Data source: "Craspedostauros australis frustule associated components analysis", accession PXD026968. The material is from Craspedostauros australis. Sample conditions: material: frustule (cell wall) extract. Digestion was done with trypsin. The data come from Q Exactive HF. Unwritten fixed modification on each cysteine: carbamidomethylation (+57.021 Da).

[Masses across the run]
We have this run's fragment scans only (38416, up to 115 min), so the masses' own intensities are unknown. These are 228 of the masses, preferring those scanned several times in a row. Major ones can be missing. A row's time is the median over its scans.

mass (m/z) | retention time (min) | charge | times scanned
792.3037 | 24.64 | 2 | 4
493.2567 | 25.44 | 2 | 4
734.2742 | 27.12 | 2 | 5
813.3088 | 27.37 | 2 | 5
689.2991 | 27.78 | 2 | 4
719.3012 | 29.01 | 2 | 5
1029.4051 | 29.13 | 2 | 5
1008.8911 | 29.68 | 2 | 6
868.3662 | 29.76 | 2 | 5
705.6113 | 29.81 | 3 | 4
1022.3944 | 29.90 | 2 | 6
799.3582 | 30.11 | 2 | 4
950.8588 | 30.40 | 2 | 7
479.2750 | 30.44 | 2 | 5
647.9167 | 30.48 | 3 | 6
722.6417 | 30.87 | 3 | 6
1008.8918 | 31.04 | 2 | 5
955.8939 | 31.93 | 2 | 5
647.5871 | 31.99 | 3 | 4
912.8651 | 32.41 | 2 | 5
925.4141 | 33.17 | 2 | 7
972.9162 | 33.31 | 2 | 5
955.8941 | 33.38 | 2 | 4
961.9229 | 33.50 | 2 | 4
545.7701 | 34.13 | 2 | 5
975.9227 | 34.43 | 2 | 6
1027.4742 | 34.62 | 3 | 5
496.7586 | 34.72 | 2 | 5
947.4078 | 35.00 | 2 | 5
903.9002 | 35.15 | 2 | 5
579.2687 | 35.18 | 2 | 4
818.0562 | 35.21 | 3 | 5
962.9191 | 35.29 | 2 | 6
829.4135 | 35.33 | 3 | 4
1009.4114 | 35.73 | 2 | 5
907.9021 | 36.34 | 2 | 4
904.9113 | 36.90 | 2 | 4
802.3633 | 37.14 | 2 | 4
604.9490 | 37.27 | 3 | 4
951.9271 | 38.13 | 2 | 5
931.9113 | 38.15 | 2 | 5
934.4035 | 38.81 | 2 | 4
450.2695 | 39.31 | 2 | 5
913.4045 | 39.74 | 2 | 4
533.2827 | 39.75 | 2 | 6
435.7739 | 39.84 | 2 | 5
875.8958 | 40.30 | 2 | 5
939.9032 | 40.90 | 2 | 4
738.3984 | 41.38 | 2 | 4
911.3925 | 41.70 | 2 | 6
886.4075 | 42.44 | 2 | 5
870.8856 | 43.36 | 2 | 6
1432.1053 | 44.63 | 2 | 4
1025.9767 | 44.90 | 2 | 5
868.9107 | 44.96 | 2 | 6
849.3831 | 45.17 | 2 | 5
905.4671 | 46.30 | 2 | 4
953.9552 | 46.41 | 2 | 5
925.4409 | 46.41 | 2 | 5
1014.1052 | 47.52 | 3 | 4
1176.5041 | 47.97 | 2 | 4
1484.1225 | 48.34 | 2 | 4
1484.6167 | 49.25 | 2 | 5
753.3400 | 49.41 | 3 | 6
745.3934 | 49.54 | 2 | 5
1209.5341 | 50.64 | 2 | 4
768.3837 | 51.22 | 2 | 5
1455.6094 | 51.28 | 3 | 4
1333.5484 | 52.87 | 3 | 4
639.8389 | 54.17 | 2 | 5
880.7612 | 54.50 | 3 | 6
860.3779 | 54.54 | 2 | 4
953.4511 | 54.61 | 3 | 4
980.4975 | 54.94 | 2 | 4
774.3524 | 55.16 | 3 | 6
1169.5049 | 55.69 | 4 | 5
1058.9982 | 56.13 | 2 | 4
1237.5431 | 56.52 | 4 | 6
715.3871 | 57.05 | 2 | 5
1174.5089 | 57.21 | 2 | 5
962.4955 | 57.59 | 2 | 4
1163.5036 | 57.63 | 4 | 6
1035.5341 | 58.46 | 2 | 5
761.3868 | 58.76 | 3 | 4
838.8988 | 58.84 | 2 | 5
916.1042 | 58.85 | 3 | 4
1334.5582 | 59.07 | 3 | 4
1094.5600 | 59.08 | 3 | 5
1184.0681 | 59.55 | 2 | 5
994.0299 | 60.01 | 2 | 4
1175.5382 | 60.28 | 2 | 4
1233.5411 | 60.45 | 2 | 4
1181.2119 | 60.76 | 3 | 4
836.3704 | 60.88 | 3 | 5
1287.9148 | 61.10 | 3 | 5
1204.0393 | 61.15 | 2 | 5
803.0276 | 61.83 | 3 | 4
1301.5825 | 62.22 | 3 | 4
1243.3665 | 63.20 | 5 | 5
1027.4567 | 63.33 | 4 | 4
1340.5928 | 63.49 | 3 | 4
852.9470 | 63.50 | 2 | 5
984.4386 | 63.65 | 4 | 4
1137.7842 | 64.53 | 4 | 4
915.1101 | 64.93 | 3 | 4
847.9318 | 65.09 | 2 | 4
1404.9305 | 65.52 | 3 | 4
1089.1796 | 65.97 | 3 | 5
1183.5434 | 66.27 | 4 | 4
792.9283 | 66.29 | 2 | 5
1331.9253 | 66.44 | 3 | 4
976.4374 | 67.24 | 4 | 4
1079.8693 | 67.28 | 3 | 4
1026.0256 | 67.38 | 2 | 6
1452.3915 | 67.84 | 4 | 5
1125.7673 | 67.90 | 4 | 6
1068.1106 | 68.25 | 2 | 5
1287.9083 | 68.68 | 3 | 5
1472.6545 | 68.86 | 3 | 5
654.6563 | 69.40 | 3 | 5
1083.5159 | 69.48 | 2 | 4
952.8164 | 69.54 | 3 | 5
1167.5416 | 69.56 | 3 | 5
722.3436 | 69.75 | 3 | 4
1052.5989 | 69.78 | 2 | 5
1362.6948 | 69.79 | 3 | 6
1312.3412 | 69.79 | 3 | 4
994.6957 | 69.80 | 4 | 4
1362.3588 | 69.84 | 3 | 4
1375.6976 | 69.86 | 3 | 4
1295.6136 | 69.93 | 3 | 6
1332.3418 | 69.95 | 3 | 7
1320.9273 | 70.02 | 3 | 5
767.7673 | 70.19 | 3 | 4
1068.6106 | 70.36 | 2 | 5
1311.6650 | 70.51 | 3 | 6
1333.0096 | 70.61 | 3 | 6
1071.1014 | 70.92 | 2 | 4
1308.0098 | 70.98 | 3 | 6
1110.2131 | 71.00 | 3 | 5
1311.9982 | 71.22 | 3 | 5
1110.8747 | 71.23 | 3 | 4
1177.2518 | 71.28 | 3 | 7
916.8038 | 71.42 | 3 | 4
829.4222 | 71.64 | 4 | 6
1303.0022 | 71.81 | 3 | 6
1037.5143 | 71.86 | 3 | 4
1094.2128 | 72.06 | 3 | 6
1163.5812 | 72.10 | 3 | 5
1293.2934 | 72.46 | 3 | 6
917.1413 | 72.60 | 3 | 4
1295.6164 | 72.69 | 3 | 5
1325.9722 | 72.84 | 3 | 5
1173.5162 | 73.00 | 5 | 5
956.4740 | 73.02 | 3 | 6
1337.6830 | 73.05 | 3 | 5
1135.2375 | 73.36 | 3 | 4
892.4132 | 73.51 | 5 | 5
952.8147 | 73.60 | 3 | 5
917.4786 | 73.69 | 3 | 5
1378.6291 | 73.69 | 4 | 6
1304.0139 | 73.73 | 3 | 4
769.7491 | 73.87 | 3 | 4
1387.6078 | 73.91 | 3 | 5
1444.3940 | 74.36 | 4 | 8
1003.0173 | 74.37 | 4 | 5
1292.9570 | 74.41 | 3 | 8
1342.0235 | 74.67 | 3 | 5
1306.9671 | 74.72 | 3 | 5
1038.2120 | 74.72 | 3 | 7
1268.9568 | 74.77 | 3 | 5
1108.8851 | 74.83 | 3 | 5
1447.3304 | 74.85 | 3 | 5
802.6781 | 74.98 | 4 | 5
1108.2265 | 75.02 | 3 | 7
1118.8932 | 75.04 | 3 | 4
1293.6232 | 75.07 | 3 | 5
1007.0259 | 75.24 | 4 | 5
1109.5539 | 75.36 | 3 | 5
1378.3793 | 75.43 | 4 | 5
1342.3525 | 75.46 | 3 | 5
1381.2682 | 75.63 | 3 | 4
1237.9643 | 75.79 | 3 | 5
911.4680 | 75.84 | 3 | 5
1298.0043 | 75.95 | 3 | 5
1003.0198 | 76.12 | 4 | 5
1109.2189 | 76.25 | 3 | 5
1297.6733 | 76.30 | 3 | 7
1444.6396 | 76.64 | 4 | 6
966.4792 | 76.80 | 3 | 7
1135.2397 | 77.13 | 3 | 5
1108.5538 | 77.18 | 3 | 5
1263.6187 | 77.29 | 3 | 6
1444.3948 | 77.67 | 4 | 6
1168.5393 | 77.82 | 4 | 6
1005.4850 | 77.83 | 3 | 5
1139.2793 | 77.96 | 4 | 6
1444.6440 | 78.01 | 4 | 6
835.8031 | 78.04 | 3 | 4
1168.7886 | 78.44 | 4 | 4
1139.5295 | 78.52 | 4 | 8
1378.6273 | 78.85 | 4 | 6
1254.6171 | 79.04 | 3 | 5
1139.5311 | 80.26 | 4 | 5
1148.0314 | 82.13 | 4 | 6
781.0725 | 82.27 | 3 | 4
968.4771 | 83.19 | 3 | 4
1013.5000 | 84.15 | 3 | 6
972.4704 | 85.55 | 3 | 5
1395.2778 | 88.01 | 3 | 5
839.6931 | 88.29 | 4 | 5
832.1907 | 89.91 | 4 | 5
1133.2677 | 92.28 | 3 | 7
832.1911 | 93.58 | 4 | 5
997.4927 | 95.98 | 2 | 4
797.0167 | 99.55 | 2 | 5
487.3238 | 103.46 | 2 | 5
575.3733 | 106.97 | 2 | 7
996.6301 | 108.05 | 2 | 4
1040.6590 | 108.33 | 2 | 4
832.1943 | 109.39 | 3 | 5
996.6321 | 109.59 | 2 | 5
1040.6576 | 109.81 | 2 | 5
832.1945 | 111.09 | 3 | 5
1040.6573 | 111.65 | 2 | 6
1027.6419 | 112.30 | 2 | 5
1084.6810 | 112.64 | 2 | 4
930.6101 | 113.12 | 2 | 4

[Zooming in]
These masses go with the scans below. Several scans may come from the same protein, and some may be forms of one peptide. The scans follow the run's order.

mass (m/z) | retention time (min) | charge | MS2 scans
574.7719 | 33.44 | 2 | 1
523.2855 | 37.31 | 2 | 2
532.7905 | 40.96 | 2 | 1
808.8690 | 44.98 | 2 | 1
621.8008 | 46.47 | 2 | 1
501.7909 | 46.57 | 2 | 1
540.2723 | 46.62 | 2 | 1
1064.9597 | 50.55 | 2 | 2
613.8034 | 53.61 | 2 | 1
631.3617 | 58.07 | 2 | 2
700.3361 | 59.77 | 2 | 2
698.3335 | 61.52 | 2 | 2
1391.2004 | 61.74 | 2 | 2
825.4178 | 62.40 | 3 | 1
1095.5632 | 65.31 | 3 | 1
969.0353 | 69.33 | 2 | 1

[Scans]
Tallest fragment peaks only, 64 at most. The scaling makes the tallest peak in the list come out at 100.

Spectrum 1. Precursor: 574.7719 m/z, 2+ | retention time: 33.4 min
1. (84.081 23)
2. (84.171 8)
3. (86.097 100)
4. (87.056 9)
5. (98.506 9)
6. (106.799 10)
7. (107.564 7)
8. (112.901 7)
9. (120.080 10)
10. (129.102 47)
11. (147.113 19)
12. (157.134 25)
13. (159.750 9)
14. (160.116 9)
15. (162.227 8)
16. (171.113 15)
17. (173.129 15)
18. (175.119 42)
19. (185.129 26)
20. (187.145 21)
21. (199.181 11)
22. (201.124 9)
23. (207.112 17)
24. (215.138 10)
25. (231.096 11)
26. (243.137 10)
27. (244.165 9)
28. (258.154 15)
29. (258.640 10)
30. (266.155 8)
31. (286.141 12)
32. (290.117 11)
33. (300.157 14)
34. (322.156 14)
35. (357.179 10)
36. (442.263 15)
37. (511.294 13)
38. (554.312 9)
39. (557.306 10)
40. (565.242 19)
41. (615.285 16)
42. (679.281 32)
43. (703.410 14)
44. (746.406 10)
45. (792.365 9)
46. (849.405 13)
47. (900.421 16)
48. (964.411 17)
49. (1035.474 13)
Candidate peptides:
1. LADGLNGADM(ox)R	99%
Source protein: AAA+ ATPase domain-containing protein (CAUS1442_LOCUS3833, A0A7R9ZKU5)
Assignments:
1. (84.081 23) unknown
2. (84.171 8) unknown
3. (86.097 100) immonium L/I
4. (87.056 9) immonium N
5. (98.506 9) unknown
6. (106.799 10) unknown
7. (107.564 7) unknown
8. (112.901 7) unknown
9. (120.080 10) unknown
10. (129.102 47) unknown
11. (147.113 19) unknown
12. (157.134 25) a2
13. (159.750 9) unknown
14. (160.116 9) unknown
15. (162.227 8) unknown
16. (171.113 15) int(GL)
17. (173.129 15) unknown
18. (175.119 42) y1
19. (185.129 26) b2
20. (187.145 21) unknown
21. (199.181 11) unknown
22. (201.124 9) unknown
23. (207.112 17) unknown
24. (215.138 10) unknown
25. (231.096 11) unknown
26. (243.137 10) unknown
27. (244.165 9) unknown
28. (258.154 15) unknown
29. (258.640 10) unknown
30. (266.155 8) unknown
31. (286.141 12) int(DGL)
32. (290.117 11) unknown
33. (300.157 14) b3
34. (322.156 14) y2
35. (357.179 10) b4
36. (442.263 15) unknown
37. (511.294 13) unknown
38. (554.312 9) unknown
39. (557.306 10) unknown
40. (565.242 19) y5
41. (615.285 16) y6-CH4SO
42. (679.281 32) y6
43. (703.410 14) unknown
44. (746.406 10) unknown
45. (792.365 9) y7
46. (849.405 13) y8
47. (900.421 16) y9-CH4SO
48. (964.411 17) y9
49. (1035.474 13) unknown

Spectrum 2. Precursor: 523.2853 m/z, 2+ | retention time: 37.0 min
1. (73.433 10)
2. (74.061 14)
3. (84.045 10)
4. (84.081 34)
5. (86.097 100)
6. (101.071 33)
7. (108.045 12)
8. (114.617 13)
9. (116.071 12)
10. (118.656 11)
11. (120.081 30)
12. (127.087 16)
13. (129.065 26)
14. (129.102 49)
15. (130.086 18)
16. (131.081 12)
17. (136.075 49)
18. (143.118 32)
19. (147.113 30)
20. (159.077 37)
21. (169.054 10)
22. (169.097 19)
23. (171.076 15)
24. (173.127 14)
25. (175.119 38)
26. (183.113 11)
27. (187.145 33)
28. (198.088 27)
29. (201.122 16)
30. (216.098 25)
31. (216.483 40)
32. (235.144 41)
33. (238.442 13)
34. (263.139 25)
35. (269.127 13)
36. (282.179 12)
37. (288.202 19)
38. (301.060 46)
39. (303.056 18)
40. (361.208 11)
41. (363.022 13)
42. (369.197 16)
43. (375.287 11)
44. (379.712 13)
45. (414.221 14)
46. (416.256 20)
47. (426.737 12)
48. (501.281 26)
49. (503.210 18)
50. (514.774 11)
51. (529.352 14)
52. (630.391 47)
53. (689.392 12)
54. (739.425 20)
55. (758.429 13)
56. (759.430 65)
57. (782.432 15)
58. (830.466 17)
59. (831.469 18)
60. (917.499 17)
Candidate peptides:
1. GASAETLQLR	99%
Source protein: formate C-acetyltransferase (CAUS1442_LOCUS8662, A0A7R9WVP8)
Assignments:
1. (73.433 10) unknown
2. (74.061 14) immonium T
3. (84.045 10) immonium E-H2O
4. (84.081 34) unknown
5. (86.097 100) immonium L/I
6. (101.071 33) a2
7. (108.045 12) unknown
8. (114.617 13) unknown
9. (116.071 12) unknown
10. (118.656 11) unknown
11. (120.081 30) unknown
12. (127.087 16) unknown
13. (129.065 26) b2
14. (129.102 49) unknown
15. (130.086 18) unknown
16. (131.081 12) unknown
17. (136.075 49) unknown
18. (143.118 32) unknown
19. (147.113 30) unknown
20. (159.077 37) unknown
21. (169.054 10) unknown
22. (169.097 19) unknown
23. (171.076 15) unknown
24. (173.127 14) unknown
25. (175.119 38) y1
26. (183.113 11) unknown
27. (187.145 33) unknown
28. (198.088 27) b3-H2O
29. (201.122 16) unknown
30. (216.098 25) b3
31. (216.483 40) unknown
32. (235.144 41) unknown
33. (238.442 13) unknown
34. (263.139 25) unknown
35. (269.127 13) b4-H2O
36. (282.179 12) unknown
37. (288.202 19) y2
38. (301.060 46) unknown
39. (303.056 18) unknown
40. (361.208 11) unknown
41. (363.022 13) unknown
42. (369.197 16) unknown
43. (375.287 11) unknown
44. (379.712 13) unknown
45. (414.221 14) unknown
46. (416.256 20) y3
47. (426.737 12) unknown
48. (501.281 26) unknown
49. (503.210 18) unknown
50. (514.774 11) p-NH3(2+)
51. (529.352 14) y4
52. (630.391 47) y5
53. (689.392 12) unknown
54. (739.425 20) unknown
55. (758.429 13) unknown
56. (759.430 65) y6
57. (782.432 15) unknown
58. (830.466 17) y7
59. (831.469 18) y7 isotope
60. (917.499 17) y8

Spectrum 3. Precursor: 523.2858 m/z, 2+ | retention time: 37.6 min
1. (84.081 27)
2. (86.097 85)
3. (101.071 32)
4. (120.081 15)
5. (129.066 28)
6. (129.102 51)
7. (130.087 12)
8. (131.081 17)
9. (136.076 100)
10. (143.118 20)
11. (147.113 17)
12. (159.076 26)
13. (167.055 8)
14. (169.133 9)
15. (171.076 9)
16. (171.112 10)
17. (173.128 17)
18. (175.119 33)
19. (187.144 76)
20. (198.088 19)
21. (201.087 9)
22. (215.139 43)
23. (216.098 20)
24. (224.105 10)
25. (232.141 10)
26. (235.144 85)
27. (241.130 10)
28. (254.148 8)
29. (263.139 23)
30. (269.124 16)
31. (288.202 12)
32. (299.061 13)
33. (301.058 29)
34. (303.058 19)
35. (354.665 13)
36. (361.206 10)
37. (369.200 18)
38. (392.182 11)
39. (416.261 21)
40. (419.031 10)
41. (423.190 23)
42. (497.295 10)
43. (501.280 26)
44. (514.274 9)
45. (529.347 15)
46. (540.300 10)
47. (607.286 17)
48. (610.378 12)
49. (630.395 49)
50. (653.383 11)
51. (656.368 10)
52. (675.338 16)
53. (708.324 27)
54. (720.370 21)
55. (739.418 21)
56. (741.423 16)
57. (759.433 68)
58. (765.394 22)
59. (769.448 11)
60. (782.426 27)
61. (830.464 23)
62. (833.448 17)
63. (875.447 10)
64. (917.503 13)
The same precursor as scan 2. The peaks in common include that scan's y1, y2, y3, y4, y5, y6, y7 and y8.
Candidate peptides:
1. GASAETLQLR	99%
Source protein: formate C-acetyltransferase (CAUS1442_LOCUS8662, A0A7R9WVP8)
Assignments:
1. (84.081 27) unknown
2. (86.097 85) immonium L/I
3. (101.071 32) a2
4. (120.081 15) unknown
5. (129.066 28) b2
6. (129.102 51) unknown
7. (130.087 12) unknown
8. (131.081 17) unknown
9. (136.076 100) unknown
10. (143.118 20) unknown
11. (147.113 17) unknown
12. (159.076 26) unknown
13. (167.055 8) unknown
14. (169.133 9) unknown
15. (171.076 9) unknown
16. (171.112 10) unknown
17. (173.128 17) unknown
18. (175.119 33) y1
19. (187.144 76) unknown
20. (198.088 19) b3-H2O
21. (201.087 9) unknown
22. (215.139 43) unknown
23. (216.098 20) b3
24. (224.105 10) unknown
25. (232.141 10) unknown
26. (235.144 85) unknown
27. (241.130 10) unknown
28. (254.148 8) unknown
29. (263.139 23) unknown
30. (269.124 16) b4-H2O
31. (288.202 12) y2
32. (299.061 13) unknown
33. (301.058 29) unknown
34. (303.058 19) unknown
35. (354.665 13) unknown
36. (361.206 10) unknown
37. (369.200 18) unknown
38. (392.182 11) unknown
39. (416.261 21) y3
40. (419.031 10) unknown
41. (423.190 23) unknown
42. (497.295 10) unknown
43. (501.280 26) unknown
44. (514.274 9) p-H2O(2+)
45. (529.347 15) y4
46. (540.300 10) unknown
47. (607.286 17) unknown
48. (610.378 12) unknown
49. (630.395 49) y5
50. (653.383 11) unknown
51. (656.368 10) unknown
52. (675.338 16) unknown
53. (708.324 27) unknown
54. (720.370 21) unknown
55. (739.418 21) unknown
56. (741.423 16) y6-H2O
57. (759.433 68) y6
58. (765.394 22) unknown
59. (769.448 11) unknown
60. (782.426 27) unknown
61. (830.464 23) y7
62. (833.448 17) unknown
63. (875.447 10) unknown
64. (917.503 13) y8

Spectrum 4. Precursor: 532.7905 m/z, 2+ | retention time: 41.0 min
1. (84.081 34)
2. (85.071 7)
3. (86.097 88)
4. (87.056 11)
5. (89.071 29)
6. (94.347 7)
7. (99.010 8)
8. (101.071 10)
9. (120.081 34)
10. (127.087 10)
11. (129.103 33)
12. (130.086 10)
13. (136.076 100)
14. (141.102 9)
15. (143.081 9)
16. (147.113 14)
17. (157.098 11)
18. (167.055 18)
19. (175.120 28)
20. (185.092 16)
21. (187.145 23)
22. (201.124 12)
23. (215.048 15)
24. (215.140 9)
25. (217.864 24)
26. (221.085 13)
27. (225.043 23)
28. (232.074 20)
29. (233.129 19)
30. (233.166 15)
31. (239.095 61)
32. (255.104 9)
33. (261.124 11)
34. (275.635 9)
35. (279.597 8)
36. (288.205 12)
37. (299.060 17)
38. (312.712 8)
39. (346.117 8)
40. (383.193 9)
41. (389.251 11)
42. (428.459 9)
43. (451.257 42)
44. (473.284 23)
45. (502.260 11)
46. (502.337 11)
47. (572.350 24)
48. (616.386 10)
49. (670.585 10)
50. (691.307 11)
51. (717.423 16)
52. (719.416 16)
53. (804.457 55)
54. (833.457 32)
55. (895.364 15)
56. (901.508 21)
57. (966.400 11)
Candidate peptides:
1. YPSTNITLR	99%
Source protein: formate C-acetyltransferase (CAUS1442_LOCUS8662, A0A7R9WVP8)
Assignments:
1. (84.081 34) unknown
2. (85.071 7) unknown
3. (86.097 88) immonium L/I
4. (87.056 11) immonium N
5. (89.071 29) unknown
6. (94.347 7) unknown
7. (99.010 8) unknown
8. (101.071 10) unknown
9. (120.081 34) unknown
10. (127.087 10) unknown
11. (129.103 33) unknown
12. (130.086 10) unknown
13. (136.076 100) immonium Y
14. (141.102 9) unknown
15. (143.081 9) unknown
16. (147.113 14) unknown
17. (157.098 11) unknown
18. (167.055 18) unknown
19. (175.120 28) y1
20. (185.092 16) unknown
21. (187.145 23) unknown
22. (201.124 12) unknown
23. (215.048 15) unknown
24. (215.140 9) unknown
25. (217.864 24) unknown
26. (221.085 13) unknown
27. (225.043 23) unknown
28. (232.074 20) unknown
29. (233.129 19) a2
30. (233.166 15) unknown
31. (239.095 61) unknown
32. (255.104 9) unknown
33. (261.124 11) b2
34. (275.635 9) unknown
35. (279.597 8) unknown
36. (288.205 12) y2
37. (299.060 17) unknown
38. (312.712 8) unknown
39. (346.117 8) unknown
40. (383.193 9) unknown
41. (389.251 11) y3
42. (428.459 9) unknown
43. (451.257 42) y8(2+)
44. (473.284 23) unknown
45. (502.260 11) unknown
46. (502.337 11) y4
47. (572.350 24) unknown
48. (616.386 10) y5
49. (670.585 10) unknown
50. (691.307 11) unknown
51. (717.423 16) y6
52. (719.416 16) unknown
53. (804.457 55) y7
54. (833.457 32) unknown
55. (895.364 15) unknown
56. (901.508 21) y8
57. (966.400 11) unknown

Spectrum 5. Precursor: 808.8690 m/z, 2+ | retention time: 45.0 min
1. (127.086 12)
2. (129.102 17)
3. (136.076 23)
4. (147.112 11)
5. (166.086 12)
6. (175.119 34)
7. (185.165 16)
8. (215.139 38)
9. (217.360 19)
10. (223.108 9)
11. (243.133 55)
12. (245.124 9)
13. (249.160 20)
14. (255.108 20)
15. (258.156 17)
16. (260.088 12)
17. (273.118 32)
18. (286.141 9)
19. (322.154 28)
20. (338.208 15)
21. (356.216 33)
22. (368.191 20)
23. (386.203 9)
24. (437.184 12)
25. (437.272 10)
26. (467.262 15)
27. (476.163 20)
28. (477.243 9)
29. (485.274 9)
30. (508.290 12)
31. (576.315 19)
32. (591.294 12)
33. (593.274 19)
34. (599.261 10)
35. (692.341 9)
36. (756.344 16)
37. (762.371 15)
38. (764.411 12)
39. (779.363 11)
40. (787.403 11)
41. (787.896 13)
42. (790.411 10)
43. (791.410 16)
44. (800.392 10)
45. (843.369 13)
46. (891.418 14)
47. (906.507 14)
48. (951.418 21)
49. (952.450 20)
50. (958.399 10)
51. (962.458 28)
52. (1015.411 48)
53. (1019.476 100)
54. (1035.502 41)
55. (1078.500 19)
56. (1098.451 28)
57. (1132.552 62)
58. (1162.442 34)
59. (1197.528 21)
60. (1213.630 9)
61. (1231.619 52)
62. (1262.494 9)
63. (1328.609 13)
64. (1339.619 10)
Candidate peptides:
1. ELLVM(ox)GDSYGVDM(ox)R	99%
Source protein: formate C-acetyltransferase (CAUS1442_LOCUS8662, A0A7R9WVP8)
Assignments:
1. (127.086 12) unknown
2. (129.102 17) unknown
3. (136.076 23) immonium Y
4. (147.112 11) unknown
5. (166.086 12) unknown
6. (175.119 34) y1
7. (185.165 16) unknown
8. (215.139 38) a2
9. (217.360 19) unknown
10. (223.108 9) unknown
11. (243.133 55) b2
12. (245.124 9) unknown
13. (249.160 20) unknown
14. (255.108 20) unknown
15. (258.156 17) y2-CH4SO
16. (260.088 12) int(GDS)
17. (273.118 32) unknown
18. (286.141 9) unknown
19. (322.154 28) y2
20. (338.208 15) b3-H2O
21. (356.216 33) b3
22. (368.191 20) unknown
23. (386.203 9) unknown
24. (437.184 12) y3
25. (437.272 10) b4-H2O
26. (467.262 15) unknown
27. (476.163 20) unknown
28. (477.243 9) unknown
29. (485.274 9) unknown
30. (508.290 12) unknown
31. (576.315 19) unknown
32. (591.294 12) unknown
33. (593.274 19) y5
34. (599.261 10) unknown
35. (692.341 9) y6-CH4SO
36. (756.344 16) y6
37. (762.371 15) unknown
38. (764.411 12) unknown
39. (779.363 11) y7-CH4SO
40. (787.403 11) unknown
41. (787.896 13) unknown
42. (790.411 10) unknown
43. (791.410 16) unknown
44. (800.392 10) unknown
45. (843.369 13) y7
46. (891.418 14) unknown
47. (906.507 14) unknown
48. (951.418 21) y9-CH4SO
49. (952.450 20) unknown
50. (958.399 10) y8
51. (962.458 28) unknown
52. (1015.411 48) y9
53. (1019.476 100) unknown
54. (1035.502 41) unknown
55. (1078.500 19) unknown
56. (1098.451 28) y10-CH4SO
57. (1132.552 62) unknown
58. (1162.442 34) y10
59. (1197.528 21) y11-CH4SO
60. (1213.630 9) unknown
61. (1231.619 52) unknown
62. (1262.494 9) unknown
63. (1328.609 13) unknown
64. (1339.619 10) unknown

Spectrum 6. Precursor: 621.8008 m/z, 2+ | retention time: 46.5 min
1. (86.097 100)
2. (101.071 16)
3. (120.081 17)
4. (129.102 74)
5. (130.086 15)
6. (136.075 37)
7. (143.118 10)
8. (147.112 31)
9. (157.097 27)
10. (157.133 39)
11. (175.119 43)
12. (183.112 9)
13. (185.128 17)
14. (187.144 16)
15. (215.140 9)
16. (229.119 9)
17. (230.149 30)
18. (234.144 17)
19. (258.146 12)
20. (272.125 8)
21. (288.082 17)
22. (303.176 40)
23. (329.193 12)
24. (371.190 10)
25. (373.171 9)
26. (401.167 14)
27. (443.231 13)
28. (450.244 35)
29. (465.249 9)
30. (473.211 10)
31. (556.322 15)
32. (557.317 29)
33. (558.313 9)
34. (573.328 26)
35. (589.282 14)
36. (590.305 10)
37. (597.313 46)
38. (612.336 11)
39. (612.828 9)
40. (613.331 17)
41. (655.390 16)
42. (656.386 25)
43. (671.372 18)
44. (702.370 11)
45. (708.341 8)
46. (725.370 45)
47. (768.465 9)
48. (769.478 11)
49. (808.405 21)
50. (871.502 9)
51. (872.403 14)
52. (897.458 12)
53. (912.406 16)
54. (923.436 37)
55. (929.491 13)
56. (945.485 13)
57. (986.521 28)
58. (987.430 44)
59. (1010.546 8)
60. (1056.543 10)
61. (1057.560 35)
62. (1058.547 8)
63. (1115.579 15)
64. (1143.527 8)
Candidate peptides:
1. VGVDM(ox)QFFGAR	99%
Source protein: formate C-acetyltransferase (CAUS1442_LOCUS8662, A0A7R9WVP8)
Assignments:
1. (86.097 100) unknown
2. (101.071 16) immonium Q
3. (120.081 17) immonium F
4. (129.102 74) a2
5. (130.086 15) unknown
6. (136.075 37) unknown
7. (143.118 10) unknown
8. (147.112 31) unknown
9. (157.097 27) b2
10. (157.133 39) unknown
11. (175.119 43) y1
12. (183.112 9) unknown
13. (185.128 17) unknown
14. (187.144 16) unknown
15. (215.140 9) unknown
16. (229.119 9) unknown
17. (230.149 30) unknown
18. (234.144 17) unknown
19. (258.146 12) unknown
20. (272.125 8) int(GVD)
21. (288.082 17) unknown
22. (303.176 40) y3
23. (329.193 12) unknown
24. (371.190 10) b4
25. (373.171 9) unknown
26. (401.167 14) unknown
27. (443.231 13) unknown
28. (450.244 35) y4
29. (465.249 9) unknown
30. (473.211 10) unknown
31. (556.322 15) unknown
32. (557.317 29) unknown
33. (558.313 9) unknown
34. (573.328 26) unknown
35. (589.282 14) unknown
36. (590.305 10) unknown
37. (597.313 46) y5
38. (612.336 11) unknown
39. (612.828 9) unknown
40. (613.331 17) unknown
41. (655.390 16) unknown
42. (656.386 25) unknown
43. (671.372 18) unknown
44. (702.370 11) unknown
45. (708.341 8) y6-NH3
46. (725.370 45) y6
47. (768.465 9) unknown
48. (769.478 11) unknown
49. (808.405 21) y7-CH4SO
50. (871.502 9) unknown
51. (872.403 14) y7
52. (897.458 12) unknown
53. (912.406 16) unknown
54. (923.436 37) y8-CH4SO
55. (929.491 13) unknown
56. (945.485 13) unknown
57. (986.521 28) unknown
58. (987.430 44) y8
59. (1010.546 8) unknown
60. (1056.543 10) unknown
61. (1057.560 35) unknown
62. (1058.547 8) unknown
63. (1115.579 15) unknown
64. (1143.527 8) y10

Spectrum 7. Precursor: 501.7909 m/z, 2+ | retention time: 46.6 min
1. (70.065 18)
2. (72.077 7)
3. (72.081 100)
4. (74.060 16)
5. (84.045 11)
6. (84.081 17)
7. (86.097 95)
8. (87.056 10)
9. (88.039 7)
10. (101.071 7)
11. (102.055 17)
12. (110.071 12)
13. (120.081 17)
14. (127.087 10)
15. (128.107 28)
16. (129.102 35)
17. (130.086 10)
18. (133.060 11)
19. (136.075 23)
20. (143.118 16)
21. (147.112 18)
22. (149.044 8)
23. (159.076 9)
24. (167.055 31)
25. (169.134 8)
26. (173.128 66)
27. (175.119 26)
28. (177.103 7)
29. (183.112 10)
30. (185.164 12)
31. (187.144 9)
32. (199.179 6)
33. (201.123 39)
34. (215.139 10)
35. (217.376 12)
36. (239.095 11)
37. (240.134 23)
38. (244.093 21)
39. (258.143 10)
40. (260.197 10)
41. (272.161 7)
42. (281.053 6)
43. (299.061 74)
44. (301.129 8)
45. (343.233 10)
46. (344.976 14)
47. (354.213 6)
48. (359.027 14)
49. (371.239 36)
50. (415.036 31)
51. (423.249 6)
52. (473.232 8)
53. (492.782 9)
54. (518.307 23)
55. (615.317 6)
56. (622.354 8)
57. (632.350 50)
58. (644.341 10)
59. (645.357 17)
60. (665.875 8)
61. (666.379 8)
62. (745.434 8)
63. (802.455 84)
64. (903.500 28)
Candidate peptides:
1. VTGLNFPVR	99%
Source protein: sulfate adenylyltransferase (CAUS1442_LOCUS14755, A0A7S0F6Q0)
Assignments:
1. (70.065 18) immonium P
2. (72.077 7) unknown
3. (72.081 100) immonium V
4. (74.060 16) immonium T
5. (84.045 11) unknown
6. (84.081 17) unknown
7. (86.097 95) immonium L/I
8. (87.056 10) immonium N
9. (88.039 7) unknown
10. (101.071 7) unknown
11. (102.055 17) unknown
12. (110.071 12) unknown
13. (120.081 17) immonium F
14. (127.087 10) unknown
15. (128.107 28) unknown
16. (129.102 35) unknown
17. (130.086 10) unknown
18. (133.060 11) unknown
19. (136.075 23) unknown
20. (143.118 16) unknown
21. (147.112 18) unknown
22. (149.044 8) unknown
23. (159.076 9) int(TG)
24. (167.055 31) unknown
25. (169.134 8) unknown
26. (173.128 66) a2
27. (175.119 26) y1
28. (177.103 7) unknown
29. (183.112 10) b2-H2O
30. (185.164 12) unknown
31. (187.144 9) unknown
32. (199.179 6) unknown
33. (201.123 39) b2
34. (215.139 10) unknown
35. (217.376 12) unknown
36. (239.095 11) unknown
37. (240.134 23) b3-H2O
38. (244.093 21) unknown
39. (258.143 10) b3
40. (260.197 10) unknown
41. (272.161 7) int(TGL)
42. (281.053 6) unknown
43. (299.061 74) unknown
44. (301.129 8) unknown
45. (343.233 10) unknown
46. (344.976 14) unknown
47. (354.213 6) y3-NH3
48. (359.027 14) unknown
49. (371.239 36) y3
50. (415.036 31) unknown
51. (423.249 6) unknown
52. (473.232 8) unknown
53. (492.782 9) p-H2O(2+)
54. (518.307 23) y4
55. (615.317 6) b6-NH3
56. (622.354 8) unknown
57. (632.350 50) unknown
58. (644.341 10) unknown
59. (645.357 17) unknown
60. (665.875 8) unknown
61. (666.379 8) unknown
62. (745.434 8) y6
63. (802.455 84) y7
64. (903.500 28) y8

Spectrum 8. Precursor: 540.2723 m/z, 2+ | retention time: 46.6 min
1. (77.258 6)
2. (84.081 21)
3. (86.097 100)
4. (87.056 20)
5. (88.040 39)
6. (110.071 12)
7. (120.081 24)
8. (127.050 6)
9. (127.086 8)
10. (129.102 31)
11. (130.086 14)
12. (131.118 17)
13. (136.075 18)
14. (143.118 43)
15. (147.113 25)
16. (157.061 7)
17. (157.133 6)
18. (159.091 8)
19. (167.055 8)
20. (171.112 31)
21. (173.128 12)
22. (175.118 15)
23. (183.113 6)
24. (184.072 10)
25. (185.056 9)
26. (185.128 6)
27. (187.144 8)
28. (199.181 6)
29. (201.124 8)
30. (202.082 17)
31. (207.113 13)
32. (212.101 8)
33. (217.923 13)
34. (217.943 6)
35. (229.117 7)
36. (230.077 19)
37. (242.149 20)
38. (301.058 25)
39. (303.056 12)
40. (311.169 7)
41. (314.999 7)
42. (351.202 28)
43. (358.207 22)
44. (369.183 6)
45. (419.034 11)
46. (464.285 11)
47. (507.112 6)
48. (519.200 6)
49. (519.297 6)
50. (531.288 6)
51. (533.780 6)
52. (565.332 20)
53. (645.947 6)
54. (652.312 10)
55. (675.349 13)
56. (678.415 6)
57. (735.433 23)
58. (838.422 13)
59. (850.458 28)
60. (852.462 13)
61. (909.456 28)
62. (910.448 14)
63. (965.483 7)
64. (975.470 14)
Candidate peptides:
1. NDDGLTIGFK	99%
Source protein: formate C-acetyltransferase (CAUS1442_LOCUS8662, A0A7R9WVP8)
Assignments:
1. (77.258 6) unknown
2. (84.081 21) immonium K-NH3
3. (86.097 100) immonium L/I
4. (87.056 20) a1
5. (88.040 39) immonium D
6. (110.071 12) unknown
7. (120.081 24) immonium F
8. (127.050 6) unknown
9. (127.086 8) unknown
10. (129.102 31) y1-H2O
11. (130.086 14) y1-NH3
12. (131.118 17) unknown
13. (136.075 18) unknown
14. (143.118 43) unknown
15. (147.113 25) y1
16. (157.061 7) unknown
17. (157.133 6) unknown
18. (159.091 8) unknown
19. (167.055 8) unknown
20. (171.112 31) unknown
21. (173.128 12) unknown
22. (175.118 15) unknown
23. (183.113 6) unknown
24. (184.072 10) unknown
25. (185.056 9) unknown
26. (185.128 6) unknown
27. (187.144 8) unknown
28. (199.181 6) unknown
29. (201.124 8) unknown
30. (202.082 17) a2
31. (207.113 13) unknown
32. (212.101 8) unknown
33. (217.923 13) unknown
34. (217.943 6) unknown
35. (229.117 7) unknown
36. (230.077 19) b2
37. (242.149 20) unknown
38. (301.058 25) unknown
39. (303.056 12) unknown
40. (311.169 7) unknown
41. (314.999 7) unknown
42. (351.202 28) y3
43. (358.207 22) unknown
44. (369.183 6) unknown
45. (419.034 11) unknown
46. (464.285 11) y4
47. (507.112 6) unknown
48. (519.200 6) unknown
49. (519.297 6) unknown
50. (531.288 6) unknown
51. (533.780 6) unknown
52. (565.332 20) y5
53. (645.947 6) unknown
54. (652.312 10) unknown
55. (675.349 13) unknown
56. (678.415 6) y6
57. (735.433 23) y7
58. (838.422 13) unknown
59. (850.458 28) y8
60. (852.462 13) unknown
61. (909.456 28) unknown
62. (910.448 14) unknown
63. (965.483 7) y9
64. (975.470 14) unknown

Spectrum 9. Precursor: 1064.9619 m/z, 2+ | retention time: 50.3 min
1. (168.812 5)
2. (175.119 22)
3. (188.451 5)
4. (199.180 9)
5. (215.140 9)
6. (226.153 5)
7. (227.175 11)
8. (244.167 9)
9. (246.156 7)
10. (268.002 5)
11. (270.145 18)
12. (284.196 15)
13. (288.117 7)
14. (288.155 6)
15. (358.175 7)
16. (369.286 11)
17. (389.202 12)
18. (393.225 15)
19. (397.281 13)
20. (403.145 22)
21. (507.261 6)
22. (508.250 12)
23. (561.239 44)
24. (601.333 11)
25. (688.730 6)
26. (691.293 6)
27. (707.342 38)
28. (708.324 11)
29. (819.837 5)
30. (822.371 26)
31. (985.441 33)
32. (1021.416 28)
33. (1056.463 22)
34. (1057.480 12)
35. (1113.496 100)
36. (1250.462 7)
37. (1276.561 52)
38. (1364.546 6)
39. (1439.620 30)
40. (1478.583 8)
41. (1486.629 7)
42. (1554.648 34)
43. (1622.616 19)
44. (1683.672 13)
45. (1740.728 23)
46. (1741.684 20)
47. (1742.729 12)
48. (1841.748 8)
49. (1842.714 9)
Candidate peptides:
1. SSITGEDYYGAYDAQDFAR	99%
Source protein: sulfate adenylyltransferase (CAUS1442_LOCUS14755, A0A7S0F6Q0)
Assignments:
1. (168.812 5) unknown
2. (175.119 22) y1
3. (188.451 5) unknown
4. (199.180 9) unknown
5. (215.140 9) int(IT)
6. (226.153 5) unknown
7. (227.175 11) unknown
8. (244.167 9) unknown
9. (246.156 7) y2
10. (268.002 5) unknown
11. (270.145 18) b3-H2O
12. (284.196 15) unknown
13. (288.117 7) int(TGE)
14. (288.155 6) b3
15. (358.175 7) unknown
16. (369.286 11) unknown
17. (389.202 12) b4
18. (393.225 15) y3
19. (397.281 13) unknown
20. (403.145 22) int(TGED)
21. (507.261 6) unknown
22. (508.250 12) y4
23. (561.239 44) unknown
24. (601.333 11) unknown
25. (688.730 6) unknown
26. (691.293 6) unknown
27. (707.342 38) y6
28. (708.324 11) unknown
29. (819.837 5) unknown
30. (822.371 26) y7
31. (985.441 33) y8
32. (1021.416 28) unknown
33. (1056.463 22) y9
34. (1057.480 12) unknown
35. (1113.496 100) y10
36. (1250.462 7) unknown
37. (1276.561 52) y11
38. (1364.546 6) unknown
39. (1439.620 30) y12
40. (1478.583 8) unknown
41. (1486.629 7) unknown
42. (1554.648 34) y13
43. (1622.616 19) unknown
44. (1683.672 13) y14
45. (1740.728 23) y15
46. (1741.684 20) unknown
47. (1742.729 12) unknown
48. (1841.748 8) y16
49. (1842.714 9) unknown

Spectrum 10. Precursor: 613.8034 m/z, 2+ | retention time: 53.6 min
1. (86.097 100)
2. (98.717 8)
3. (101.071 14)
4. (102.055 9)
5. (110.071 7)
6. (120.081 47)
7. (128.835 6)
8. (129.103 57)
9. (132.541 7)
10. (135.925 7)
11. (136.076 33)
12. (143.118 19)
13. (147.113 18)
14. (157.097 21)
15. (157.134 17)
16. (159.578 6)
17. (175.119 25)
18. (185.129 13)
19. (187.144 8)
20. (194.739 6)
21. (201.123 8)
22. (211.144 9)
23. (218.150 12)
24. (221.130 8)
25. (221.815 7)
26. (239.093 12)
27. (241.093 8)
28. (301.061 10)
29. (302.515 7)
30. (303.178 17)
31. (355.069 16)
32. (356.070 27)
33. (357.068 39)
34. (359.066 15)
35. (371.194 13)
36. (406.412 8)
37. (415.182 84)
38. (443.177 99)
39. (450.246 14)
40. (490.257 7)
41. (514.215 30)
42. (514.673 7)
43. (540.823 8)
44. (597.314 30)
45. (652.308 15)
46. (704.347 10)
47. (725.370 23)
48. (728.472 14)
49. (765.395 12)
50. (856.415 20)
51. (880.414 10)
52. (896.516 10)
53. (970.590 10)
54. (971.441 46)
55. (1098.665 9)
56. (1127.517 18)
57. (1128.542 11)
Compared with scan 6, this peptide measures about 15.99 Da lighter. Recurring here: scan 6's b2, b4, y1, y3, y4, y5 and y6. Shifted by that mass: scan 6's y7 to 856.415, y8 to 971.441.
Candidate peptides:
1. VGVDMQFFGAR	99%
Source protein: formate C-acetyltransferase (CAUS1442_LOCUS8662, A0A7R9WVP8)
Assignments:
1. (86.097 100) unknown
2. (98.717 8) unknown
3. (101.071 14) immonium Q
4. (102.055 9) unknown
5. (110.071 7) unknown
6. (120.081 47) immonium F
7. (128.835 6) unknown
8. (129.103 57) a2
9. (132.541 7) unknown
10. (135.925 7) unknown
11. (136.076 33) unknown
12. (143.118 19) unknown
13. (147.113 18) unknown
14. (157.097 21) b2
15. (157.134 17) unknown
16. (159.578 6) unknown
17. (175.119 25) y1
18. (185.129 13) unknown
19. (187.144 8) unknown
20. (194.739 6) unknown
21. (201.123 8) unknown
22. (211.144 9) unknown
23. (218.150 12) unknown
24. (221.130 8) unknown
25. (221.815 7) unknown
26. (239.093 12) unknown
27. (241.093 8) unknown
28. (301.061 10) unknown
29. (302.515 7) unknown
30. (303.178 17) y3
31. (355.069 16) unknown
32. (356.070 27) unknown
33. (357.068 39) unknown
34. (359.066 15) unknown
35. (371.194 13) b4
36. (406.412 8) unknown
37. (415.182 84) unknown
38. (443.177 99) unknown
39. (450.246 14) y4
40. (490.257 7) unknown
41. (514.215 30) unknown
42. (514.673 7) unknown
43. (540.823 8) unknown
44. (597.314 30) y5
45. (652.308 15) unknown
46. (704.347 10) unknown
47. (725.370 23) y6
48. (728.472 14) unknown
49. (765.395 12) unknown
50. (856.415 20) y7
51. (880.414 10) unknown
52. (896.516 10) unknown
53. (970.590 10) unknown
54. (971.441 46) y8
55. (1098.665 9) unknown
56. (1127.517 18) unknown
57. (1128.542 11) unknown

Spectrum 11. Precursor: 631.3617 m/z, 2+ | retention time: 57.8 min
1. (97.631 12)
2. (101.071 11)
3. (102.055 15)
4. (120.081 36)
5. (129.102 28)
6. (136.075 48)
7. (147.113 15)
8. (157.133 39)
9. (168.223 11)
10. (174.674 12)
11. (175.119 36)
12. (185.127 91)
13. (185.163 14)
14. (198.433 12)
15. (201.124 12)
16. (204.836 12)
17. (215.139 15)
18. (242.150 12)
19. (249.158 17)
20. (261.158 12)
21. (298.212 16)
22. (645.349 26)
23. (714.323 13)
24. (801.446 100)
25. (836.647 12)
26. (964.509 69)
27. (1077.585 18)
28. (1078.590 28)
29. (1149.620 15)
Candidate peptides:
1. IALYGVDELIR	99%
Source protein: formate C-acetyltransferase (CAUS1442_LOCUS8662, A0A7R9WVP8)
Assignments:
1. (97.631 12) unknown
2. (101.071 11) unknown
3. (102.055 15) immonium E
4. (120.081 36) unknown
5. (129.102 28) unknown
6. (136.075 48) immonium Y
7. (147.113 15) unknown
8. (157.133 39) a2
9. (168.223 11) unknown
10. (174.674 12) unknown
11. (175.119 36) y1
12. (185.127 91) b2
13. (185.163 14) unknown
14. (198.433 12) unknown
15. (201.124 12) unknown
16. (204.836 12) unknown
17. (215.139 15) unknown
18. (242.150 12) unknown
19. (249.158 17) unknown
20. (261.158 12) unknown
21. (298.212 16) b3
22. (645.349 26) unknown
23. (714.323 13) unknown
24. (801.446 100) y7
25. (836.647 12) unknown
26. (964.509 69) y8
27. (1077.585 18) y9
28. (1078.590 28) unknown
29. (1149.620 15) unknown

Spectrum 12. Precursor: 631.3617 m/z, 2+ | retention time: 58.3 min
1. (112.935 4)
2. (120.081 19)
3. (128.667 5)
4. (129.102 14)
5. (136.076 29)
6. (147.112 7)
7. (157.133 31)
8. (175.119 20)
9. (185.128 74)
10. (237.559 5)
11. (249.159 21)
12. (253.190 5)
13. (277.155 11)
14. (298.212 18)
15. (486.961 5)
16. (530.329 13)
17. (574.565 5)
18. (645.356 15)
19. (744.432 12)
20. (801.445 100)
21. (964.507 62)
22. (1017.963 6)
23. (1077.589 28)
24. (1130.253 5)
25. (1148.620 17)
Same precursor as scan 11. The peaks in common include that scan's b2, b3, y1, y7, y8 and y9.
Candidate peptides:
1. IALYGVDELIR	99%
Source protein: formate C-acetyltransferase (CAUS1442_LOCUS8662, A0A7R9WVP8)
Assignments:
1. (112.935 4) unknown
2. (120.081 19) unknown
3. (128.667 5) unknown
4. (129.102 14) unknown
5. (136.076 29) immonium Y
6. (147.112 7) unknown
7. (157.133 31) a2
8. (175.119 20) y1
9. (185.128 74) b2
10. (237.559 5) unknown
11. (249.159 21) int(LY-CO)
12. (253.190 5) unknown
13. (277.155 11) int(LY)
14. (298.212 18) b3
15. (486.961 5) unknown
16. (530.329 13) y4
17. (574.565 5) unknown
18. (645.356 15) y5
19. (744.432 12) unknown
20. (801.445 100) y7
21. (964.507 62) y8
22. (1017.963 6) unknown
23. (1077.589 28) y9
24. (1130.253 5) unknown
25. (1148.620 17) y10

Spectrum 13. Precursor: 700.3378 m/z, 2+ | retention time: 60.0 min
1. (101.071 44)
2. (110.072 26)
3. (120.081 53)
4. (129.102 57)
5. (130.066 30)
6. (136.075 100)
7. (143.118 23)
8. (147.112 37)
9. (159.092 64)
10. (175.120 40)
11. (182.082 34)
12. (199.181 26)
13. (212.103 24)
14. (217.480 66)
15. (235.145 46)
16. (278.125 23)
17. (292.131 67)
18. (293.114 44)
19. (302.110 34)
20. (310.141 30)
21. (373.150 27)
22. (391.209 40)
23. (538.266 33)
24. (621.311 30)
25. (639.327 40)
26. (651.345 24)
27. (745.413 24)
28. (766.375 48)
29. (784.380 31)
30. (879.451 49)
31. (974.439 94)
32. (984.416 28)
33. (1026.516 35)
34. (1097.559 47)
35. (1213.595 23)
Candidate peptides:
1. WDAFLDIYAER isolated at M+1	99%
Source protein: formate C-acetyltransferase (CAUS1442_LOCUS8662, A0A7R9WVP8)
Assignments:
1. (101.071 44) unknown
2. (110.072 26) unknown
3. (120.081 53) immonium F
4. (129.102 57) unknown
5. (130.066 30) unknown
6. (136.075 100) immonium Y
7. (143.118 23) unknown
8. (147.112 37) unknown
9. (159.092 64) immonium W
10. (175.120 40) y1
11. (182.082 34) unknown
12. (199.181 26) unknown
13. (212.103 24) unknown
14. (217.480 66) unknown
15. (235.145 46) unknown
16. (278.125 23) unknown
17. (292.131 67) unknown
18. (293.114 44) unknown
19. (302.110 34) b2
20. (310.141 30) unknown
21. (373.150 27) b3
22. (391.209 40) unknown
23. (538.266 33) y4
24. (621.311 30) unknown
25. (639.327 40) unknown
26. (651.345 24) y5
27. (745.413 24) unknown
28. (766.375 48) y6
29. (784.380 31) unknown
30. (879.451 49) y7
31. (974.439 94) unknown
32. (984.416 28) unknown
33. (1026.516 35) y8
34. (1097.559 47) y9
35. (1213.595 23) unknown

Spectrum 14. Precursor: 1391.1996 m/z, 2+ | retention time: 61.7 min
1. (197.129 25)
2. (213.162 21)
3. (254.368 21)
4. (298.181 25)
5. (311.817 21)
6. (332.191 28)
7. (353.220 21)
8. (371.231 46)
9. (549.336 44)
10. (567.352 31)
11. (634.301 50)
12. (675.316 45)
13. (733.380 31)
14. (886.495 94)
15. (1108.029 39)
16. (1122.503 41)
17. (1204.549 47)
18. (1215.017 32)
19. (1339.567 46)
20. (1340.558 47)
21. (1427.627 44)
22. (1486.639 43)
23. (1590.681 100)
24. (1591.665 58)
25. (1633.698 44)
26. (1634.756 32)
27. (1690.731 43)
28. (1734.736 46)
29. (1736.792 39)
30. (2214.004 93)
Candidate peptides:
1. LGVTPVPSLNLVYTDEEGYVTADEAK isolated at M+1	50%
2. LGVTPVPSLN(deam)LVYTDEEGYVTADEAK	10%
3. another sequence or form	40%
The 1 Da shift has two readings: isotope or deamidation.
Source protein: sulfate adenylyltransferase (CAUS1442_LOCUS14755, A0A7S0F6Q0), if the peptide is right
Assignments for the first candidate:
1. (197.129 25) unknown
2. (213.162 21) unknown
3. (254.368 21) unknown
4. (298.181 25) unknown
5. (311.817 21) unknown
6. (332.191 28) unknown
7. (353.220 21) b4-H2O
8. (371.231 46) b4
9. (549.336 44) b6-H2O
10. (567.352 31) b6
11. (634.301 50) y6
12. (675.316 45) unknown
13. (733.380 31) y7
14. (886.495 94) unknown
15. (1108.029 39) unknown
16. (1122.503 41) unknown
17. (1204.549 47) unknown
18. (1215.017 32) unknown
19. (1339.567 46) unknown
20. (1340.558 47) unknown
21. (1427.627 44) y13
22. (1486.639 43) unknown
23. (1590.681 100) y14
24. (1591.665 58) unknown
25. (1633.698 44) unknown
26. (1634.756 32) unknown
27. (1690.731 43) unknown
28. (1734.736 46) unknown
29. (1736.792 39) unknown
30. (2214.004 93) y20

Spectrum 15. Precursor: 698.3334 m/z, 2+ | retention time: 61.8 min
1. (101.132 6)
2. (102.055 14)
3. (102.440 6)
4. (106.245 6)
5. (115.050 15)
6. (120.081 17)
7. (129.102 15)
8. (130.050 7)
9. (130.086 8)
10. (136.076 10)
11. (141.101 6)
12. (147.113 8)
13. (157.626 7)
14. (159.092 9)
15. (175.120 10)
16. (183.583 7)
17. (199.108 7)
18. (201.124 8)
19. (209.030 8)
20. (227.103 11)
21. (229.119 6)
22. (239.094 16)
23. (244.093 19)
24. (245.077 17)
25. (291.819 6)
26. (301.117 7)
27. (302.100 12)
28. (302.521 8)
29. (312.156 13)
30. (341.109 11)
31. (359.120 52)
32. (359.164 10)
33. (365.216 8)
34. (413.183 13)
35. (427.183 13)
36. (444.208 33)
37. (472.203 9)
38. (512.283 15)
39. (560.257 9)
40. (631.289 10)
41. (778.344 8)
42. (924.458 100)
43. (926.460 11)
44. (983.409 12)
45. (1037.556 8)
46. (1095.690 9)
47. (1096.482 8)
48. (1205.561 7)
Candidate peptides:
1. GGEDIPEWFAFK	99%
Source protein: sulfate adenylyltransferase (CAUS1442_LOCUS14755, A0A7S0F6Q0)
Assignments:
1. (101.132 6) unknown
2. (102.055 14) immonium E
3. (102.440 6) unknown
4. (106.245 6) unknown
5. (115.050 15) b2
6. (120.081 17) immonium F
7. (129.102 15) y1-H2O
8. (130.050 7) unknown
9. (130.086 8) y1-NH3
10. (136.076 10) unknown
11. (141.101 6) unknown
12. (147.113 8) y1
13. (157.626 7) unknown
14. (159.092 9) immonium W
15. (175.120 10) unknown
16. (183.583 7) unknown
17. (199.108 7) int(PE-CO)
18. (201.124 8) int(DI-CO)
19. (209.030 8) unknown
20. (227.103 11) int(PE)
21. (229.119 6) int(DI)
22. (239.094 16) unknown
23. (244.093 19) b3
24. (245.077 17) int(ED)
25. (291.819 6) unknown
26. (301.117 7) unknown
27. (302.100 12) int(GED)
28. (302.521 8) unknown
29. (312.156 13) unknown
30. (341.109 11) b4-H2O
31. (359.120 52) b4
32. (359.164 10) unknown
33. (365.216 8) y3
34. (413.183 13) int(PEW)
35. (427.183 13) unknown
36. (444.208 33) a5
37. (472.203 9) b5
38. (512.283 15) y4
39. (560.257 9) unknown
40. (631.289 10) int(PEWFA)
41. (778.344 8) unknown
42. (924.458 100) y7
43. (926.460 11) unknown
44. (983.409 12) unknown
45. (1037.556 8) unknown
46. (1095.690 9) unknown
47. (1096.482 8) unknown
48. (1205.561 7) unknown

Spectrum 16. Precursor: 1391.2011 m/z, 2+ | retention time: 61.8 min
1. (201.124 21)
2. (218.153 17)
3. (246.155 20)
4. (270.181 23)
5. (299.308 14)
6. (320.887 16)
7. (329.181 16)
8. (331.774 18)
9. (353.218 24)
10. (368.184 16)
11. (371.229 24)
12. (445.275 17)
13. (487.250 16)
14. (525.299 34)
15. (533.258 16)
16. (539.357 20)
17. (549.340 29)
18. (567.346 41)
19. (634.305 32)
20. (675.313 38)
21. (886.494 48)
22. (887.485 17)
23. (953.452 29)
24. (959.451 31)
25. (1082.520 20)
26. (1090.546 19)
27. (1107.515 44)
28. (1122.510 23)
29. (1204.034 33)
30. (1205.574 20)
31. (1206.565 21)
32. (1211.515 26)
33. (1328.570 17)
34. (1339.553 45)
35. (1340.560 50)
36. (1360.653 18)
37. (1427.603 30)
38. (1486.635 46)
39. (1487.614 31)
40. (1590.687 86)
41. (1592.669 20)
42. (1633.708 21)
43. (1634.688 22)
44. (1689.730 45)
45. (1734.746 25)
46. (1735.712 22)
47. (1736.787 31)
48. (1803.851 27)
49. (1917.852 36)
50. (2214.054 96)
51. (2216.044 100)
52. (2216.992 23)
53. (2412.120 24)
Candidate peptides:
1. LGVTPVPSLNLVYTDEEGYVTADEAK isolated at M+1	90%
Source protein: sulfate adenylyltransferase (CAUS1442_LOCUS14755, A0A7S0F6Q0)
Assignments:
1. (201.124 21) y2-NH3
2. (218.153 17) y2
3. (246.155 20) unknown
4. (270.181 23) b3
5. (299.308 14) unknown
6. (320.887 16) unknown
7. (329.181 16) y3-H2O
8. (331.774 18) unknown
9. (353.218 24) b4-H2O
10. (368.184 16) unknown
11. (371.229 24) b4
12. (445.275 17) unknown
13. (487.250 16) unknown
14. (525.299 34) int(PSLNL)
15. (533.258 16) y5
16. (539.357 20) a6
17. (549.340 29) b6-H2O
18. (567.346 41) b6
19. (634.305 32) y6
20. (675.313 38) unknown
21. (886.494 48) unknown
22. (887.485 17) unknown
23. (953.452 29) y9
24. (959.451 31) unknown
25. (1082.520 20) y10
26. (1090.546 19) unknown
27. (1107.515 44) y20(2+)
28. (1122.510 23) unknown
29. (1204.034 33) unknown
30. (1205.574 20) y22(2+)
31. (1206.565 21) unknown
32. (1211.515 26) unknown
33. (1328.570 17) unknown
34. (1339.553 45) unknown
35. (1340.560 50) unknown
36. (1360.653 18) unknown
37. (1427.603 30) y13
38. (1486.635 46) unknown
39. (1487.614 31) unknown
40. (1590.687 86) y14
41. (1592.669 20) unknown
42. (1633.708 21) unknown
43. (1634.688 22) unknown
44. (1689.730 45) y15
45. (1734.746 25) unknown
46. (1735.712 22) unknown
47. (1736.787 31) unknown
48. (1803.851 27) unknown
49. (1917.852 36) unknown
50. (2214.054 96) y20
51. (2216.044 100) unknown
52. (2216.992 23) unknown
53. (2412.120 24) unknown

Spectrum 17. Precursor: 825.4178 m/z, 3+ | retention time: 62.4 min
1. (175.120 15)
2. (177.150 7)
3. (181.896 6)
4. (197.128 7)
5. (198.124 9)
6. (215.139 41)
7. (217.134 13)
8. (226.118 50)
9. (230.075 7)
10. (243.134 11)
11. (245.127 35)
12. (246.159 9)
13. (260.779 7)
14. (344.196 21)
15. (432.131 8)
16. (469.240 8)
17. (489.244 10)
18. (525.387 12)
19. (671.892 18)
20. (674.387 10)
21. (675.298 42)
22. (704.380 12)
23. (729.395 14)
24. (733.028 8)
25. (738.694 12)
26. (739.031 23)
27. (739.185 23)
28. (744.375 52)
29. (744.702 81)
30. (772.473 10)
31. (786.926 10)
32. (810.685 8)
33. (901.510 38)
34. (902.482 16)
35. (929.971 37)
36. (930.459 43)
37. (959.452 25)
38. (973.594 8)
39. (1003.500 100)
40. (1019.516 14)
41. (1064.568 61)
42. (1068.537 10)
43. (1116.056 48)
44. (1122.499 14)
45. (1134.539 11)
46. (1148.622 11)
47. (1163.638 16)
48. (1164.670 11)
Candidate peptides:
1. EIPQFGNDDDRVDSLAIQVVSR isolated at M+1	90%
Source protein: formate C-acetyltransferase (CAUS1442_LOCUS8662, A0A7R9WVP8)
Assignments:
1. (175.120 15) y1
2. (177.150 7) unknown
3. (181.896 6) unknown
4. (197.128 7) unknown
5. (198.124 9) unknown
6. (215.139 41) a2
7. (217.134 13) unknown
8. (226.118 50) unknown
9. (230.075 7) unknown
10. (243.134 11) b2
11. (245.127 35) y2-NH3
12. (246.159 9) unknown
13. (260.779 7) unknown
14. (344.196 21) y3-NH3
15. (432.131 8) unknown
16. (469.240 8) unknown
17. (489.244 10) unknown
18. (525.387 12) unknown
19. (671.892 18) y12(2+)
20. (674.387 10) unknown
21. (675.298 42) unknown
22. (704.380 12) unknown
23. (729.395 14) y13(2+)
24. (733.028 8) unknown
25. (738.694 12) unknown
26. (739.031 23) unknown
27. (739.185 23) unknown
28. (744.375 52) y20(3+)
29. (744.702 81) unknown
30. (772.473 10) y7
31. (786.926 10) y14(2+)
32. (810.685 8) unknown
33. (901.510 38) unknown
34. (902.482 16) unknown
35. (929.971 37) y17(2+)
36. (930.459 43) unknown
37. (959.452 25) unknown
38. (973.594 8) unknown
39. (1003.500 100) y18(2+)
40. (1019.516 14) unknown
41. (1064.568 61) unknown
42. (1068.537 10) unknown
43. (1116.056 48) y20(2+)
44. (1122.499 14) unknown
45. (1134.539 11) unknown
46. (1148.622 11) unknown
47. (1163.638 16) unknown
48. (1164.670 11) unknown

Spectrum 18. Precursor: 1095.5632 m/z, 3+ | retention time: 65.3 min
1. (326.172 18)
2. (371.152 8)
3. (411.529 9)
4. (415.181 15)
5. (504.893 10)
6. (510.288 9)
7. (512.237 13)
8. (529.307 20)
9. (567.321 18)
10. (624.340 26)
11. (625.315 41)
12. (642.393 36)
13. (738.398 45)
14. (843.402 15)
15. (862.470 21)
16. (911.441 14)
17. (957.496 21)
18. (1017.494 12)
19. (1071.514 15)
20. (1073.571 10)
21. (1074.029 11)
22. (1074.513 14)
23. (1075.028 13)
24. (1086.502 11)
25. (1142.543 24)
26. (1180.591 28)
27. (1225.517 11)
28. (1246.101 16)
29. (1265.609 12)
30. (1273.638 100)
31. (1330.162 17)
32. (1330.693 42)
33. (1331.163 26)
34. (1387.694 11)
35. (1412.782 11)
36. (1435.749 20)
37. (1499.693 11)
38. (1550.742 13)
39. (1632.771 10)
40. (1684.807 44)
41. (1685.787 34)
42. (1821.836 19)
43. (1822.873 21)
Candidate peptides:
1. ALDDPLIGEGGIVLVHPTCGPTQADDIPGTVR isolated at M+1	90%
Source protein: sulfate adenylyltransferase (CAUS1442_LOCUS14755, A0A7S0F6Q0)
Assignments:
1. (326.172 18) int(DPL)
2. (371.152 8) unknown
3. (411.529 9) unknown
4. (415.181 15) b4
5. (504.893 10) unknown
6. (510.288 9) int(PLIGE)
7. (512.237 13) b5
8. (529.307 20) y5
9. (567.321 18) unknown
10. (624.340 26) unknown
11. (625.315 41) b6
12. (642.393 36) y6
13. (738.398 45) b7
14. (843.402 15) unknown
15. (862.470 21) unknown
16. (911.441 14) y17(2+)
17. (957.496 21) unknown
18. (1017.494 12) y19(2+)
19. (1071.514 15) unknown
20. (1073.571 10) unknown
21. (1074.029 11) unknown
22. (1074.513 14) unknown
23. (1075.028 13) unknown
24. (1086.502 11) unknown
25. (1142.543 24) unknown
26. (1180.591 28) y23(2+)
27. (1225.517 11) unknown
28. (1246.101 16) unknown
29. (1265.609 12) unknown
30. (1273.638 100) y25(2+)
31. (1330.162 17) y26(2+)
32. (1330.693 42) unknown
33. (1331.163 26) unknown
34. (1387.694 11) unknown
35. (1412.782 11) unknown
36. (1435.749 20) unknown
37. (1499.693 11) unknown
38. (1550.742 13) unknown
39. (1632.771 10) unknown
40. (1684.807 44) y16
41. (1685.787 34) unknown
42. (1821.836 19) y17
43. (1822.873 21) unknown

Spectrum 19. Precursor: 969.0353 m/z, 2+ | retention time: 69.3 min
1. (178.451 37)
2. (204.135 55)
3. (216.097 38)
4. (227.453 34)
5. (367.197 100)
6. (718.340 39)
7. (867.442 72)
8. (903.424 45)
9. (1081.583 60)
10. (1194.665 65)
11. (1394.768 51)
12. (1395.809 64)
Candidate peptides:
1. DAAATLSILTITSNVVYGK	90%
Source protein: formate C-acetyltransferase (CAUS1442_LOCUS8662, A0A7R9WVP8)
Assignments:
1. (178.451 37) unknown
2. (204.135 55) y2
3. (216.097 38) unknown
4. (227.453 34) unknown
5. (367.197 100) y3
6. (718.340 39) unknown
7. (867.442 72) y8
8. (903.424 45) unknown
9. (1081.583 60) y10
10. (1194.665 65) y11
11. (1394.768 51) y13
12. (1395.809 64) unknown

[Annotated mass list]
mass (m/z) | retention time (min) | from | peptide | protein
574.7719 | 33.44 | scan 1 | LADGLNGADM(ox)R | AAA+ ATPase domain-containing protein (A0A7R9ZKU5)
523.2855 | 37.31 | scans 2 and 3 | GASAETLQLR | formate C-acetyltransferase (A0A7R9WVP8)
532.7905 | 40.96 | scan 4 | YPSTNITLR | formate C-acetyltransferase (A0A7R9WVP8)
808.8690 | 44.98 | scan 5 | ELLVM(ox)GDSYGVDM(ox)R | formate C-acetyltransferase (A0A7R9WVP8)
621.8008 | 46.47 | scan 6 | VGVDM(ox)QFFGAR | formate C-acetyltransferase (A0A7R9WVP8)
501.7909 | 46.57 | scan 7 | VTGLNFPVR | sulfate adenylyltransferase (A0A7S0F6Q0)
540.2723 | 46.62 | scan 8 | NDDGLTIGFK | formate C-acetyltransferase (A0A7R9WVP8)
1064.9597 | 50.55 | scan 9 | SSITGEDYYGAYDAQDFAR | sulfate adenylyltransferase (A0A7S0F6Q0)
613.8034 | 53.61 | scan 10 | VGVDMQFFGAR | formate C-acetyltransferase (A0A7R9WVP8)
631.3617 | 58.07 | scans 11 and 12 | IALYGVDELIR | formate C-acetyltransferase (A0A7R9WVP8)
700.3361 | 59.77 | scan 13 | WDAFLDIYAER isolated at M+1 | formate C-acetyltransferase (A0A7R9WVP8)
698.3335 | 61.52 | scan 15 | GGEDIPEWFAFK | sulfate adenylyltransferase (A0A7S0F6Q0)
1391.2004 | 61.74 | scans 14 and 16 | LGVTPVPSLNLVYTDEEGYVTADEAK isolated at M+1 | sulfate adenylyltransferase (A0A7S0F6Q0)
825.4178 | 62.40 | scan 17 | EIPQFGNDDDRVDSLAIQVVSR isolated at M+1 | formate C-acetyltransferase (A0A7R9WVP8)
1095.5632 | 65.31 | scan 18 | ALDDPLIGEGGIVLVHPTCGPTQADDIPGTVR isolated at M+1 | sulfate adenylyltransferase (A0A7S0F6Q0)
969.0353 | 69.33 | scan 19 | DAAATLSILTITSNVVYGK | formate C-acetyltransferase (A0A7R9WVP8)

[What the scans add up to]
- Scans 2, 3, 4, 5, 6, 8, 10, 11, 12, 13, 17 and 19: 9 peptides of formate C-acetyltransferase (CAUS1442_LOCUS8662, A0A7R9WVP8). These scans cover residues 67-77, 88-97, 109-122, 156-166, 301-311, 436-445, 452-473, 486-504 and 839-847 of its 928 residues.
- Scans 7, 9, 15, 16 and 18: 5 peptides of sulfate adenylyltransferase (CAUS1442_LOCUS14755, A0A7S0F6Q0). These scans cover residues 100-108, 148-179, 238-256, 262-287 and 307-318 of its 328 residues. Scan 14 may belong here too.